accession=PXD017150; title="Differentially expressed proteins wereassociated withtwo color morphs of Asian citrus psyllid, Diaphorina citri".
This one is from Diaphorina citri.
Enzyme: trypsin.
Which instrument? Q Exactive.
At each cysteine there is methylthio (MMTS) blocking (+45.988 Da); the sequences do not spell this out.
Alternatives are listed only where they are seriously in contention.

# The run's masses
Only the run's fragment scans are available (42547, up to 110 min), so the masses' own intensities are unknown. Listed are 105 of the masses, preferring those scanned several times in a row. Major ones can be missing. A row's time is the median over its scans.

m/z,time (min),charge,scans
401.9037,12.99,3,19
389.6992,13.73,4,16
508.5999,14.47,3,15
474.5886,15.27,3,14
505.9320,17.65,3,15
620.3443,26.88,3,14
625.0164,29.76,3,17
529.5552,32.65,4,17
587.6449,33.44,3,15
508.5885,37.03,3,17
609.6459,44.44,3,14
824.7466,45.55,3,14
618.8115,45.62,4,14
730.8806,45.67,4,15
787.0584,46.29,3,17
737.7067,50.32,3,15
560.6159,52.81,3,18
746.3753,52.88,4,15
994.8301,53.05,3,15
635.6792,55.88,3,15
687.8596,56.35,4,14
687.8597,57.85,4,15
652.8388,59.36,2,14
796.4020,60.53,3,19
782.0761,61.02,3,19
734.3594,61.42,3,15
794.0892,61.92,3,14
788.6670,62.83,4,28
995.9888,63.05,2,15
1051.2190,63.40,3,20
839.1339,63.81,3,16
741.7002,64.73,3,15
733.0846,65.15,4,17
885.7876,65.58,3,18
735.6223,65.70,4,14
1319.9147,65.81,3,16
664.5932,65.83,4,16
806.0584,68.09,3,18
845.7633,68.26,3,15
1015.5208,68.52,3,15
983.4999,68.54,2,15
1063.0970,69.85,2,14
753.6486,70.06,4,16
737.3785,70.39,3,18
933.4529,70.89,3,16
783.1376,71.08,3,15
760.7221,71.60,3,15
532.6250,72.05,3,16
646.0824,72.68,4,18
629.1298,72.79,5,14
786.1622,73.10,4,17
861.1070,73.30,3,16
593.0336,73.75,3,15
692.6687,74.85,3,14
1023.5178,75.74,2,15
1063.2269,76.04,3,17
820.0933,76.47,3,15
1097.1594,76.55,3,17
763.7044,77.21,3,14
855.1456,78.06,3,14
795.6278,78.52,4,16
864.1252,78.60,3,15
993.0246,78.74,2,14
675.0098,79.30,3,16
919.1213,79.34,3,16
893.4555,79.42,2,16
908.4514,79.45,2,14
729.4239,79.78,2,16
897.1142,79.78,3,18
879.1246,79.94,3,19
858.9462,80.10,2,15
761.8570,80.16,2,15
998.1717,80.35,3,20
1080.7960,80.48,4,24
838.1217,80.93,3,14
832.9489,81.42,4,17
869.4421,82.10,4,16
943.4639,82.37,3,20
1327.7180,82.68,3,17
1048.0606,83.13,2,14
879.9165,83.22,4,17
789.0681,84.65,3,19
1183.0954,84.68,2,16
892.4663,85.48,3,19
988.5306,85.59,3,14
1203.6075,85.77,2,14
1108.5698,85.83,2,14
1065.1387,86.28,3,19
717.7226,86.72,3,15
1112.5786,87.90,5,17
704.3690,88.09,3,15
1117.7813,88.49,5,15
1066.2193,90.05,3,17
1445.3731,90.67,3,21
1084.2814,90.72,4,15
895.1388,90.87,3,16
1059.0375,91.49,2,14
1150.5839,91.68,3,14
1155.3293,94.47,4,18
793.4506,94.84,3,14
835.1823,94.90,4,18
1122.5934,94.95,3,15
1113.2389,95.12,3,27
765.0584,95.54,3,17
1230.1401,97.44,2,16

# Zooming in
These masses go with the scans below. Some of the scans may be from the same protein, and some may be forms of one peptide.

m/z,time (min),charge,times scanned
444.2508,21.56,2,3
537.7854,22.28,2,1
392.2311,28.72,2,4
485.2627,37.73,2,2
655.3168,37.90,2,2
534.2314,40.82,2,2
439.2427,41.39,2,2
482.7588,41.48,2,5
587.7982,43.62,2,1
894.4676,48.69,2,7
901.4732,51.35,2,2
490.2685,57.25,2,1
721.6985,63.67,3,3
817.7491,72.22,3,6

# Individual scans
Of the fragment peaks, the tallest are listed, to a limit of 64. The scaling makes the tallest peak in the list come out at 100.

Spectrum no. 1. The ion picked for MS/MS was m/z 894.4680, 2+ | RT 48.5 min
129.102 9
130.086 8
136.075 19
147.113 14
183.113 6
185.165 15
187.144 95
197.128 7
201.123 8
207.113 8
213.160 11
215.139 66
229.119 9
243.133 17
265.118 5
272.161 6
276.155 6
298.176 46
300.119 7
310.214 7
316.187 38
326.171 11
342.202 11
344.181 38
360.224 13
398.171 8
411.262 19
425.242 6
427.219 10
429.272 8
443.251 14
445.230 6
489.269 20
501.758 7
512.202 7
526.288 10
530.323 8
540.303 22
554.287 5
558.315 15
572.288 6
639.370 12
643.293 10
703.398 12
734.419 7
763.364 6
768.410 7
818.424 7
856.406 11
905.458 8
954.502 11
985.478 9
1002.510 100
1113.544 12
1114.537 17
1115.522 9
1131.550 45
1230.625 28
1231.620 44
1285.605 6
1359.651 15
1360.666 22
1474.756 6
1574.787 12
Potential peptides:
* TITLEVEPSDTIENVK: very strong
Peaks accounted for: 1002.510 is y9; 187.144 is a2; 215.139 is b2; 298.176 is b3-18; 1131.550 is y10; 344.181 is internal TLE; 316.187 is b3; 1230.625 is y11; 540.303 is b5-18; 1360.666 is y12 isotope; 489.269 is y4; 411.262 is b4-18; 243.133 is internal LE; 1359.651 is y12; 558.315 is b5; 147.113 is y1; 443.251 is internal TLEV; 360.224 is y3; 1113.544 is y10-18; 703.398 is y6; 639.370 is b6-18; 326.171 is internal VEP; 342.202 is internal LEV; 643.293 is internal PSDTIE; 229.119 is internal EV; 129.102 is y1-18; 985.478 is y9-17; 130.086 is y1-17; 429.272 is b4; 905.458 is y8; 201.123 is internal EV-28; 300.119 is internal PSD; 768.410 is b7-18; 501.758 is y9^2+; 197.128 is b2-18; 818.424 is y7

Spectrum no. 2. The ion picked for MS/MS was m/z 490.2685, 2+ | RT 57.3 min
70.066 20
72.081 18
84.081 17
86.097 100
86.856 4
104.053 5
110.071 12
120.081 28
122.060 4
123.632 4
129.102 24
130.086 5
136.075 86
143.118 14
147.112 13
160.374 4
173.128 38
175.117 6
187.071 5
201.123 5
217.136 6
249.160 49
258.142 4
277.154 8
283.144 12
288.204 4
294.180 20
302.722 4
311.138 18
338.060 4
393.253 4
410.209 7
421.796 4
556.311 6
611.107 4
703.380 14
Potential peptides:
* YIFYVFK: very strong
Peaks accounted for: 86.097 is imm(L/I); 136.075 is imm(Y); 249.160 is a2; 120.081 is imm(F); 129.102 is y1-18; 294.180 is y2; 72.081 is imm(V); 311.138 is internal FY; 84.081 is imm(K-17); 703.380 is y5; 147.112 is y1; 283.144 is internal FY-28; 277.154 is b2; 410.209 is internal FYV; 556.311 is y4; 130.086 is y1-17

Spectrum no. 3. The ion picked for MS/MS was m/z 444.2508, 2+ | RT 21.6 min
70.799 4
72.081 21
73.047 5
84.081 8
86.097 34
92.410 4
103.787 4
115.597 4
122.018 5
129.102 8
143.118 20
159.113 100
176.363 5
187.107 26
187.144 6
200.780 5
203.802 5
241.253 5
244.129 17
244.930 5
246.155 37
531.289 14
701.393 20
Potential peptides:
* SVGIAVDAR: very strong
Peaks accounted for: 159.113 is a2; 246.155 is y2; 86.097 is imm(L/I); 187.107 is b2; 72.081 is imm(V); 701.393 is y7; 244.129 is b3; 531.289 is y5

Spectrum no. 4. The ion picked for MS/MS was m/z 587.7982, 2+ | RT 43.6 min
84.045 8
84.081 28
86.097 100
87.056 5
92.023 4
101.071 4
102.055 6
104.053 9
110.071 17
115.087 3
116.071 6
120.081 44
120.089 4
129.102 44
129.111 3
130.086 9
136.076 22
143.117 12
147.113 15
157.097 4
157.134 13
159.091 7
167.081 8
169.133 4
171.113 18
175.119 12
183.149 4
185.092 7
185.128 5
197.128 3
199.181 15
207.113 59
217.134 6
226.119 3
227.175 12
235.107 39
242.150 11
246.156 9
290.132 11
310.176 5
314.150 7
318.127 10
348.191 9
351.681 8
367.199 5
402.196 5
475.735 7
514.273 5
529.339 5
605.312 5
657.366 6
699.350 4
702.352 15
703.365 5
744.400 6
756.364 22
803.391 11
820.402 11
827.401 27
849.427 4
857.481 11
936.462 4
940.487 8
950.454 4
Potential peptides: no reliable match

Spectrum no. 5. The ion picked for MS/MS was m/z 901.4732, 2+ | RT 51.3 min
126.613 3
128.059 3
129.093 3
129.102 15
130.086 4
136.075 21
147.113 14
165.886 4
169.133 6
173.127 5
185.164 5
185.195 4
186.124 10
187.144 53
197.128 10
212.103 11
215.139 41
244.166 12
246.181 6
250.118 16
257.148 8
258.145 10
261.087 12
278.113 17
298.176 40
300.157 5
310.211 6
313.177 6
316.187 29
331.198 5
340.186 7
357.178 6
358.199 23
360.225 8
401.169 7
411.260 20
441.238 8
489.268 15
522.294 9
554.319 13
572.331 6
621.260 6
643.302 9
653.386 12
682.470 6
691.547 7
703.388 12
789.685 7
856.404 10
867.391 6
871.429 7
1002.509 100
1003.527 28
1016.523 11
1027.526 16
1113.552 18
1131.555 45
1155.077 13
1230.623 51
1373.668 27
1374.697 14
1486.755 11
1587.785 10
Compared with scan 1, the neutral mass is about 14.01 Da heavier. The peaks in common include that scan's b3, y1, y3, y4, y6, y9, y10 and y11. Moved by the same mass: scan 1's b5 to 572.331, y12 to 1373.668.
Potential peptides:
* TITLE[Methyl]VEPSDTIENVK: strong
Peaks accounted for: 1002.509 is y9; 187.144 is a2; 1230.623 is y11; 1131.555 is y10; 215.139 is b2; 298.176 is b3-18; 316.187 is b3; 1373.668 is y12; 358.199 is internal TLE[Methyl]; 411.260 is b4-18; 1113.552 is y10-18; 129.102 is y1-18; 489.268 is y4; 147.113 is y1; 554.319 is b5-18; 653.386 is b6-18; 703.388 is y6; 1486.755 is y13; 197.128 is b2-18; 257.148 is internal LE[Methyl]; 360.225 is y3; 340.186 is internal TLE[Methyl]-18; 401.169 is internal PSDT; 572.331 is b5; 357.178 is internal IEN; 246.181 is y2; 130.086 is y1-17

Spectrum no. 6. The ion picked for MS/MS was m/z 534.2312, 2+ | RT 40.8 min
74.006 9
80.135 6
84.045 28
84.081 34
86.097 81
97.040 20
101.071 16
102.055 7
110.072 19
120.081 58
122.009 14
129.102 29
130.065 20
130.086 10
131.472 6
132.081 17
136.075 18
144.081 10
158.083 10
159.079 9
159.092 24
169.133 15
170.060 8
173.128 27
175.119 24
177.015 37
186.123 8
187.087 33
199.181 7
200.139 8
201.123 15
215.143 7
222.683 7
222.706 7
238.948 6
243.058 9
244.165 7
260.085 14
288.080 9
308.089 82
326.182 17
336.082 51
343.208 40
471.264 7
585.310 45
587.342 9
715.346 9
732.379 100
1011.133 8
Potential peptides:
* CWFNQPAR: very strong
Peaks accounted for: 732.379 is y6; 308.089 is a2; 120.081 is imm(F); 336.082 is b2; 585.310 is y5; 343.208 is y3; 84.045 is imm(Q-17); 175.119 is y1; 159.092 is imm(W); 326.182 is y3-17; 101.071 is imm(Q); 122.009 is a1; 715.346 is y6-17; 471.264 is y4

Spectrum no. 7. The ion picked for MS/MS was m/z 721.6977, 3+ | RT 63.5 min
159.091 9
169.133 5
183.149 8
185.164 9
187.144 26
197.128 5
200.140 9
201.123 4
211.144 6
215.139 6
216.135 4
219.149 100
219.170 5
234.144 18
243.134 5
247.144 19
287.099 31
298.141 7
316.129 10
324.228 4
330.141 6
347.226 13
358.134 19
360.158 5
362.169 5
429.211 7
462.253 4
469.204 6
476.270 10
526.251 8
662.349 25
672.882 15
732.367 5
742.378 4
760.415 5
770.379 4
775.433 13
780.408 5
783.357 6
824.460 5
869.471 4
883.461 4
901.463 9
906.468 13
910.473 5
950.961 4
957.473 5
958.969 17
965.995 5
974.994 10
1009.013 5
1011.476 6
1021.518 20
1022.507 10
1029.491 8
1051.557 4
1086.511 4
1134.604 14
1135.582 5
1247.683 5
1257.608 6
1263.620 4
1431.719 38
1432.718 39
Potential peptides:
* FVDGNAKPAEIDMLWELSK: very strong
Peaks accounted for: 219.149 is a2; 1432.718 is y12 isotope; 1431.719 is y12; 287.099 is internal DGN; 662.349 is y5; 247.144 is b2; 358.134 is internal DGNA; 234.144 is y2; 958.969 is y17^2+; 347.226 is y3; 906.468 is y7; 775.433 is y6; 316.129 is internal WE; 476.270 is y4; 901.463 is y16^2+; 159.091 is imm(W); 200.140 is internal AK; 526.251 is internal PAEID; 1029.491 is b10; 298.141 is internal PAE; 429.211 is internal LWE; 215.139 is internal EI-28; 1257.608 is b12; 1011.476 is b10-18; 780.408 is y13^2+; 362.169 is b3; 243.134 is internal EI; 732.367 is b7; 360.158 is internal IDM; 1263.620 is y10; 216.135 is y2-18; 201.123 is internal LS

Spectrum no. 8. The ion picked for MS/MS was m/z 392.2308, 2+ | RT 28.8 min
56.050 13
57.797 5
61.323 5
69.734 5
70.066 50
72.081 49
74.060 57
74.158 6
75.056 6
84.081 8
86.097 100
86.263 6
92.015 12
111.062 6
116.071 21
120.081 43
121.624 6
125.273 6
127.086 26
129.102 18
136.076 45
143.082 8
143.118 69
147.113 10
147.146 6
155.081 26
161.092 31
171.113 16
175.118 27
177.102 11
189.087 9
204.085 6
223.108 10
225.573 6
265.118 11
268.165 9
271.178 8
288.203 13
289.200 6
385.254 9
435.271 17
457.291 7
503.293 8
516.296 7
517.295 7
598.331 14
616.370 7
Potential peptides:
* GPLMPIR: very strong
Peaks accounted for: 86.097 is imm(L/I); 70.066 is imm(P); 175.118 is y1; 155.081 is b2; 127.086 is a2; 288.203 is y2; 385.254 is y3; 268.165 is b3; 271.178 is y2-17; 516.296 is y4

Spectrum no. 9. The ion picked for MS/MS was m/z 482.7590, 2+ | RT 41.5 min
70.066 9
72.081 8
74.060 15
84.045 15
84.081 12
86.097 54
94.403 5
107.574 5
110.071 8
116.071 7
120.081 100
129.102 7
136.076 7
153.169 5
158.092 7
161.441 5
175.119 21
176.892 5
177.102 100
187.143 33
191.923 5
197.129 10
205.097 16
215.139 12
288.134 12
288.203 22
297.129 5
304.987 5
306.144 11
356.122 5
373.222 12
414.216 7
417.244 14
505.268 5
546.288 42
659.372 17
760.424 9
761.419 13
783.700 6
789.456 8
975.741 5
Potential peptides:
* GFTLEEIR: very strong
Peaks accounted for: 120.081 is imm(F); 177.102 is a2; 86.097 is imm(L/I); 546.288 is y4; 187.143 is internal TL-28; 288.203 is y2; 175.119 is y1; 659.372 is y5; 205.097 is b2; 74.060 is imm(T); 84.045 is imm(E-18); 417.244 is y3; 215.139 is internal TL; 288.134 is b3-18; 306.144 is b3; 197.129 is internal TL-18; 760.424 is y6; 158.092 is y1-17

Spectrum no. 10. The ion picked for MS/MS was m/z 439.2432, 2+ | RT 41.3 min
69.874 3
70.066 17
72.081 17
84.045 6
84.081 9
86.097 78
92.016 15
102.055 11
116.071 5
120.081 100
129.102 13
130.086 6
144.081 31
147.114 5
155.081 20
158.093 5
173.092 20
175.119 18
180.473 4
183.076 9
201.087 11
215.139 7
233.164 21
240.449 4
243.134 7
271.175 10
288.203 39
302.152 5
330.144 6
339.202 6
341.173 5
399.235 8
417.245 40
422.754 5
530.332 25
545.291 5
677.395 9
Potential peptides:
* EAFLELR: very strong
Peaks accounted for: 120.081 is imm(F); 86.097 is imm(L/I); 417.245 is y3; 288.203 is y2; 530.332 is y4; 173.092 is a2; 175.119 is y1; 102.055 is a1; 201.087 is b2; 271.175 is y2-17; 183.076 is b2-18; 677.395 is y5; 399.235 is y3-18; 215.139 is internal LE-28; 243.134 is internal LE; 339.202 is y5^2+; 84.045 is imm(E-18); 330.144 is b3-18; 158.093 is y1-17

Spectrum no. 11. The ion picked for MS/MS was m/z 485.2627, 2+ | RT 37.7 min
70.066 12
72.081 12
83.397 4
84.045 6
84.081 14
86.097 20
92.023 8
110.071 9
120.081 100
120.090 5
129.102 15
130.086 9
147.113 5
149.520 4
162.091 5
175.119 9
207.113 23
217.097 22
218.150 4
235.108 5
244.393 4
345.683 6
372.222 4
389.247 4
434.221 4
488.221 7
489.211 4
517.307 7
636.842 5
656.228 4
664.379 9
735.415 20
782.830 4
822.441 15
Potential peptides:
* FSAFQTLR: very strong
Peaks accounted for: 120.081 is imm(F); 207.113 is a2; 217.097 is b2-18; 735.415 is y6; 86.097 is imm(L/I); 822.441 is y7; 175.119 is y1; 664.379 is y5; 517.307 is y4; 84.045 is imm(Q-17); 235.108 is b2; 389.247 is y3; 372.222 is y3-17

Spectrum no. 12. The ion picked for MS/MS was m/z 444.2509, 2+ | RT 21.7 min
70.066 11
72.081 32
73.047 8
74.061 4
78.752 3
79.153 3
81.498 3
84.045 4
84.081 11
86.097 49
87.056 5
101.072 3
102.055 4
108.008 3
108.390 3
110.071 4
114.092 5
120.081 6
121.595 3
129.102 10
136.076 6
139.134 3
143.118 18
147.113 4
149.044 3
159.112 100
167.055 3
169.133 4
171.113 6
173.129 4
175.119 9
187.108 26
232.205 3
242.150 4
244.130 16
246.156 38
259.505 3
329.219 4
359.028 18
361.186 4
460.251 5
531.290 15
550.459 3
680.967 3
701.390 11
Same precursor as scan 3 and at about the same time. Shared peaks include that scan's b2, b3, y2, y5 and y7.
Potential peptides:
* SVGIAVDAR: very strong
Peaks accounted for: 159.112 is a2; 86.097 is imm(L/I); 246.156 is y2; 72.081 is imm(V); 187.108 is b2; 143.118 is internal GI-28; 244.130 is b3; 531.290 is y5; 701.390 is y7; 175.119 is y1; 171.113 is internal GI; 460.251 is y4; 361.186 is y3; 242.150 is internal GIA

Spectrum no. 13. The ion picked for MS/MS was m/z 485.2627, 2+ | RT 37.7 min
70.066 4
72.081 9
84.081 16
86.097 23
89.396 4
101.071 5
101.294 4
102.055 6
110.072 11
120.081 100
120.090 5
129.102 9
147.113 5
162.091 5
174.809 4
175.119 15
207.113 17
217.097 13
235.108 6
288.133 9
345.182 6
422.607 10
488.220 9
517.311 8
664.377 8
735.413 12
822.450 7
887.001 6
Same precursor as scan 11 and at about the same time. The peaks in common include scan 11's b2, y1, y4, y5, y6 and y7.
Potential peptides:
* FSAFQTLR: very strong
Peaks accounted for: 120.081 is imm(F); 86.097 is imm(L/I); 207.113 is a2; 175.119 is y1; 217.097 is b2-18; 735.413 is y6; 288.133 is b3-18; 664.377 is y5; 517.311 is y4; 822.450 is y7; 235.108 is b2; 101.071 is imm(Q)

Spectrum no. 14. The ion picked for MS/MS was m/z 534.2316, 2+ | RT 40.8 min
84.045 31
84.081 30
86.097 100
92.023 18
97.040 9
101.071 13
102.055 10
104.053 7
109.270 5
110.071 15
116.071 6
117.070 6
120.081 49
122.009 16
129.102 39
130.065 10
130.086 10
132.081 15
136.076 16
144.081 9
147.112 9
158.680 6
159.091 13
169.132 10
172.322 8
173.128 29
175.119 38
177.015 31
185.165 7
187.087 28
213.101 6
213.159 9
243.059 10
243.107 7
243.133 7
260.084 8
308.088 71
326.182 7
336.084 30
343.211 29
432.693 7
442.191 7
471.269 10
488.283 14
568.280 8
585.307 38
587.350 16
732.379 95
The same precursor as scan 6 and at about the same time. The peaks in common include scan 6's b2, y1, y3, y4, y5 and y6.
Potential peptides:
* CWFNQPAR: very strong
Peaks accounted for: 732.379 is y6; 308.088 is a2; 120.081 is imm(F); 585.307 is y5; 175.119 is y1; 84.045 is imm(Q-17); 336.084 is b2; 343.211 is y3; 122.009 is a1; 101.071 is imm(Q); 159.091 is imm(W); 471.269 is y4; 568.280 is y5-17; 326.182 is y3-17; 243.107 is internal NQ

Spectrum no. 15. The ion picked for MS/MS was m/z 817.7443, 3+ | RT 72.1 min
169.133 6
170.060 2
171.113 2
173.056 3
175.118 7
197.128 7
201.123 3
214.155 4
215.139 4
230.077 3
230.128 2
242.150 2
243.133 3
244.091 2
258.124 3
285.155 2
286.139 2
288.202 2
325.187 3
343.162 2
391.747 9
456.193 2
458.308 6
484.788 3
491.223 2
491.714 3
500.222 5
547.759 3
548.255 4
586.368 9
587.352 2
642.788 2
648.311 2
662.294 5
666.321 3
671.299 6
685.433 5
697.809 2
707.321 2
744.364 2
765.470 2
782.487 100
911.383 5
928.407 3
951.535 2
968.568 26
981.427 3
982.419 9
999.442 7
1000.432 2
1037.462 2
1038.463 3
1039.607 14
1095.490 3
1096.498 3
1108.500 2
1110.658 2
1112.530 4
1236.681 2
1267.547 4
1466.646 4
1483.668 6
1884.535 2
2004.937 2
Potential peptides:
* QIEGHTICALGDGAAWPVQGLIR: very strong
Peaks accounted for: 782.487 is y7; 968.568 is y8; 1039.607 is y9; 391.747 is y7^2+; 586.368 is y5; 982.419 is b9-17; 175.118 is y1; 999.442 is b9; 197.128 is internal PV; 169.133 is internal PV-28; 1483.668 is b15; 671.299 is b13^2+; 458.308 is y4; 500.222 is b9^2+; 685.433 is y6; 911.383 is b8-17; 662.294 is b13-18^2+; 1466.646 is b15-17; 1267.547 is b12-17; 1112.530 is b10; 214.155 is a2; 215.139 is internal TI; 484.788 is y8^2+; 491.714 is b9-17^2+; 325.187 is internal PVQ; 1096.498 is b10-17 isotope; 230.077 is internal GDG; 666.321 is b6; 1095.490 is b10-17; 547.759 is b10-18^2+; 928.407 is b8; 981.427 is b9-18; 258.124 is internal AW; 243.133 is internal IE; 173.056 is internal GD; 242.150 is b2; 491.223 is b9-18^2+; 343.162 is internal LGDG; 288.202 is y2; 765.470 is y7-17; 244.091 is internal DGA; 171.113 is internal LG; 286.139 is internal LGD; 285.155 is internal VQG; 230.128 is internal AW-28; 697.809 is b14-18^2+; 642.788 is b12^2+; 456.193 is b8-17^2+; 648.311 is b6-18; 951.535 is y8-17

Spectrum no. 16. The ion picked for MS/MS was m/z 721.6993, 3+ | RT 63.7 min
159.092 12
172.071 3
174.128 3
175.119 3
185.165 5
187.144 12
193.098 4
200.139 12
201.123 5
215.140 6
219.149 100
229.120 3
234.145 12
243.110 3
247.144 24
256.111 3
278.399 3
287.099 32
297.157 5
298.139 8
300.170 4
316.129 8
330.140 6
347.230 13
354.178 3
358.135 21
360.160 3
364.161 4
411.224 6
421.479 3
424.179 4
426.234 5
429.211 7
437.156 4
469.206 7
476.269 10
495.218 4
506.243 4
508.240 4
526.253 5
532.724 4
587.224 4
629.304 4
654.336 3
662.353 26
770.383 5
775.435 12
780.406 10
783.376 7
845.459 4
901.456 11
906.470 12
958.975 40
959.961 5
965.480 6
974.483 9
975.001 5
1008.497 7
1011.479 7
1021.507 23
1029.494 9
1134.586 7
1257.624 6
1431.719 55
The same precursor as scan 7 and at about the same time. Shared peaks include scan 7's y4, y5, y6, y7, y12, y13^2+, y16^2+ and y17^2+.
Potential peptides:
* FVDGNAKPAEIDMLWELSK: very strong
Peaks accounted for: 219.149 is a2; 1431.719 is y12; 958.975 is y17^2+; 287.099 is internal DGN; 662.353 is y5; 247.144 is b2; 1021.507 is y8; 358.135 is internal DGNA; 347.230 is y3; 906.470 is y7; 234.145 is y2; 159.092 is imm(W); 775.435 is y6; 200.139 is internal AK; 901.456 is y16^2+; 780.406 is y13^2+; 476.269 is y4; 1029.494 is b10; 316.129 is internal WE; 298.139 is internal PAE; 1134.586 is y9; 429.211 is internal LWE; 1011.479 is b10-18; 1008.497 is y18^2+; 1257.624 is b12; 965.480 is b17^2+; 411.224 is internal PAEI; 426.234 is internal KPAE; 201.123 is internal LS; 526.253 is internal PAEID; 629.304 is b12^2+; 506.243 is b10-18^2+; 300.170 is internal LW; 360.160 is internal IDM; 243.110 is internal GNA; 172.071 is internal GN; 229.120 is internal ID

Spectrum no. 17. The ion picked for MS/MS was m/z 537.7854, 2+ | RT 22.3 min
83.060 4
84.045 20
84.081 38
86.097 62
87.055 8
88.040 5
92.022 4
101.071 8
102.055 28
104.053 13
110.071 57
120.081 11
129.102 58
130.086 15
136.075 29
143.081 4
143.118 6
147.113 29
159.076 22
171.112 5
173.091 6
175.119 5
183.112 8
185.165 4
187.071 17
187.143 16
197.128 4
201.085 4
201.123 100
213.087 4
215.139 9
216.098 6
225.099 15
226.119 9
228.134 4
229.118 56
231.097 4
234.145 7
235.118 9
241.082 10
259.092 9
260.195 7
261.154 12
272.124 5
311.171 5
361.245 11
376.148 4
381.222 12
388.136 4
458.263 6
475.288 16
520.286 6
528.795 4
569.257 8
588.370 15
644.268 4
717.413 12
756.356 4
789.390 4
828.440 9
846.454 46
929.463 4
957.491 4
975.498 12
Potential peptides:
* VEEEINTLK: strong
Peaks accounted for: 201.123 is a2; 86.097 is imm(L/I); 129.102 is y1-18; 229.118 is b2; 846.454 is y7; 84.081 is imm(K-17); 147.113 is y1; 102.055 is imm(E); 84.045 is imm(E-18); 187.143 is internal TL-28; 475.288 is y4; 130.086 is y1-17; 588.370 is y5; 975.498 is y8; 717.413 is y6; 361.245 is y3; 241.082 is internal EE-18; 828.440 is y7-18; 215.139 is internal TL; 259.092 is internal EE; 87.055 is imm(N); 260.195 is y2; 216.098 is internal NT; 458.263 is y4-17; 231.097 is internal EE-28; 197.128 is internal TL-18; 957.491 is y8-18; 228.134 is internal IN; 388.136 is internal EEE

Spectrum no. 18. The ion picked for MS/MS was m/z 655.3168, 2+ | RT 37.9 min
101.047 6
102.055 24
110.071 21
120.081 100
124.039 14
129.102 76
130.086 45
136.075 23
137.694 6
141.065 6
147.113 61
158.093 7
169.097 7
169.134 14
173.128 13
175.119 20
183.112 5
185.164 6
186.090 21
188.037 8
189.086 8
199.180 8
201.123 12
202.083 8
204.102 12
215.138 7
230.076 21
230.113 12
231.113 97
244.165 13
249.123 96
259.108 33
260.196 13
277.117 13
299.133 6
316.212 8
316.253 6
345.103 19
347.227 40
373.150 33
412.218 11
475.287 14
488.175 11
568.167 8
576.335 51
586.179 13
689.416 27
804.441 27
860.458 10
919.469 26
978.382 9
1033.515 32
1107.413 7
Potential peptides:
* EFNDDLTQSIK: very strong
Peaks accounted for: 120.081 is imm(F); 249.123 is a2; 129.102 is y1-18; 147.113 is y1; 576.335 is y5; 130.086 is y1-17; 347.227 is y3; 259.108 is b2-18; 373.150 is b3-18; 1033.515 is y9; 804.441 is y7; 689.416 is y6; 919.469 is y8; 102.055 is a1; 230.076 is internal ND; 345.103 is internal NDD; 475.287 is y4; 173.128 is internal SI-28; 277.117 is b2; 260.196 is y2; 230.113 is internal TQ; 201.123 is internal SI; 488.175 is b4-18; 202.083 is internal ND-28; 215.138 is internal LT; 183.112 is internal SI-18

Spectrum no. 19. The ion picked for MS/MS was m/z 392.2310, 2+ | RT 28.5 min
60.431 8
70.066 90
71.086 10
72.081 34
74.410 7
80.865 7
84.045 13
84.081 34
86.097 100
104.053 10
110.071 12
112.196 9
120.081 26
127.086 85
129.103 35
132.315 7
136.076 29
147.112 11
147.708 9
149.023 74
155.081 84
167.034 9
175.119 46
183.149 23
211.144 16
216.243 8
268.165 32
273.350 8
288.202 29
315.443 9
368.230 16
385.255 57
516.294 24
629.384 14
Same precursor as scan 8 and at about the same time. Recurring here: scan 8's b2, b3, y1, y2, y3 and y4.
Potential peptides:
* GPLMPIR: very strong
Peaks accounted for: 86.097 is imm(L/I); 70.066 is imm(P); 127.086 is a2; 155.081 is b2; 385.255 is y3; 175.119 is y1; 268.165 is b3; 288.202 is y2; 516.294 is y4; 183.149 is internal PL-28; 211.144 is internal PL; 368.230 is y3-17; 629.384 is y5; 104.053 is imm(M)

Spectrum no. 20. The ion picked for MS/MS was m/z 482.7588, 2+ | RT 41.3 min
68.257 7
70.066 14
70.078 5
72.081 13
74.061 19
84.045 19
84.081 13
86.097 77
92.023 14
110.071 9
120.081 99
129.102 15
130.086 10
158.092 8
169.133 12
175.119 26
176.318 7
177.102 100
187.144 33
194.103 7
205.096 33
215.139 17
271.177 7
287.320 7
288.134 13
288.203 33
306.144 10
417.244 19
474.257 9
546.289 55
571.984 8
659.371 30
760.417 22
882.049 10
Same precursor as scan 9 and at about the same time. Shared peaks include that scan's b2, b3, y1, y2, y3, y4, y5 and y6.
Potential peptides:
* GFTLEEIR: very strong
Peaks accounted for: 177.102 is a2; 120.081 is imm(F); 86.097 is imm(L/I); 546.289 is y4; 205.096 is b2; 288.203 is y2; 187.144 is internal TL-28; 659.371 is y5; 175.119 is y1; 760.417 is y6; 84.045 is imm(E-18); 417.244 is y3; 74.061 is imm(T); 215.139 is internal TL; 288.134 is b3-18; 306.144 is b3; 158.092 is y1-17; 271.177 is y2-17

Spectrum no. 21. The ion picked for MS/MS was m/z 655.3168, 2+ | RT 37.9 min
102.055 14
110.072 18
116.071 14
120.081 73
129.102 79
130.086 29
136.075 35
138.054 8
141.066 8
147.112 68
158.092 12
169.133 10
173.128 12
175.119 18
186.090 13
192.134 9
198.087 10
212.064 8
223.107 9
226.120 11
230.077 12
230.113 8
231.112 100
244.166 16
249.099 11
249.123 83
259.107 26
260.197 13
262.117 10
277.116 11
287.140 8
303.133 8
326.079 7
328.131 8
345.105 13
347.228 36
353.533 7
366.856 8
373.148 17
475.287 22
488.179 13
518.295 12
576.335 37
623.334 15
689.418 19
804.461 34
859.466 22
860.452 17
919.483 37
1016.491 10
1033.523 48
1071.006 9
The same precursor as scan 18 and at about the same time. Recurring here: scan 18's y1, y2, y3, y4, y5, y6, y8 and y9.
Potential peptides:
* EFNDDLTQSIK: very strong
Peaks accounted for: 249.123 is a2; 129.102 is y1-18; 120.081 is imm(F); 147.112 is y1; 1033.523 is y9; 576.335 is y5; 919.483 is y8; 347.228 is y3; 130.086 is y1-17; 259.107 is b2-18; 475.287 is y4; 689.418 is y6; 373.148 is b3-18; 102.055 is a1; 345.105 is internal NDD; 488.179 is b4-18; 260.197 is y2; 230.077 is internal ND; 277.116 is b2; 1016.491 is y9-17; 262.117 is internal FN; 230.113 is internal TQ

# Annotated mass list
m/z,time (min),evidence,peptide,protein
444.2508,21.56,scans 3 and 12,SVGIAVDAR,60S ribosomal protein L13 (Q0PXV2)
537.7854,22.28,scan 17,VEEEINTLK,Zinc finger protein 260-like (A0A3Q0JCR8)
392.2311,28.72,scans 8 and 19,GPLMPIR,60S ribosomal protein L13 (Q0PXV2)
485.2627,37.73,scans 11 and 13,FSAFQTLR,60S ribosomal protein L13 (Q0PXV2)
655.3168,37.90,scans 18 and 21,EFNDDLTQSIK,Zinc finger protein 260-like (A0A3Q0JCR8)
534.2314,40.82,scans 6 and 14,CWFNQPAR,60S ribosomal protein L13 (Q0PXV2)
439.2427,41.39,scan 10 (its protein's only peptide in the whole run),EAFLELR,"NADH dehydrogenase [ubiquinone] 1 beta subcomplex subunit 11, mitochondrial (A0A1S3DAV6) (rests on one peptide)"
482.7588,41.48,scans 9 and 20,GFTLEEIR,60S ribosomal protein L13 (Q0PXV2)
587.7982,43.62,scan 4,not assigned,-
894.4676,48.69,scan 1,TITLEVEPSDTIENVK,LOW QUALITY PROTEIN: uncharacterized protein LOC103519968 (A0A3Q0JF84)
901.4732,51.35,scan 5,TITLE[Methyl]VEPSDTIENVK,LOW QUALITY PROTEIN: uncharacterized protein LOC103519968 (A0A3Q0JF84)
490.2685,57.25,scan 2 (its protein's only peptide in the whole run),YIFYVFK,Protein D3-like (A0A1S3CUI2) (rests on one peptide)
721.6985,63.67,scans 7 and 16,FVDGNAKPAEIDMLWELSK,"NADH dehydrogenase [ubiquinone] flavoprotein 1, mitochondrial-like (A0A3Q0IXP1)"
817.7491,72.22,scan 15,QIEGHTICALGDGAAWPVQGLIR,"NADH dehydrogenase [ubiquinone] flavoprotein 1, mitochondrial-like (A0A3Q0IXP1)"

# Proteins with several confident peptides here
- Scans 3, 6, 8, 9, 11, 12, 13, 14, 19 and 20: 5 peptides of 60S ribosomal protein L13 (LOC103506989, Q0PXV2). These scans cover residues 24-31, 75-82, 93-101, 153-159 and 177-184 of its 221 residues.
- Scans 7, 15 and 16: 2 peptides of NADH dehydrogenase [ubiquinone] flavoprotein 1, mitochondrial-like (LOC103509270, A0A3Q0IXP1). These scans cover residues 91-132 of its 154 residues.
- Scans 17, 18 and 21: 2 peptides of Zinc finger protein 260-like (LOC103519064, A0A3Q0JCR8). These scans cover residues 46-54 and 78-88 of its 571 residues.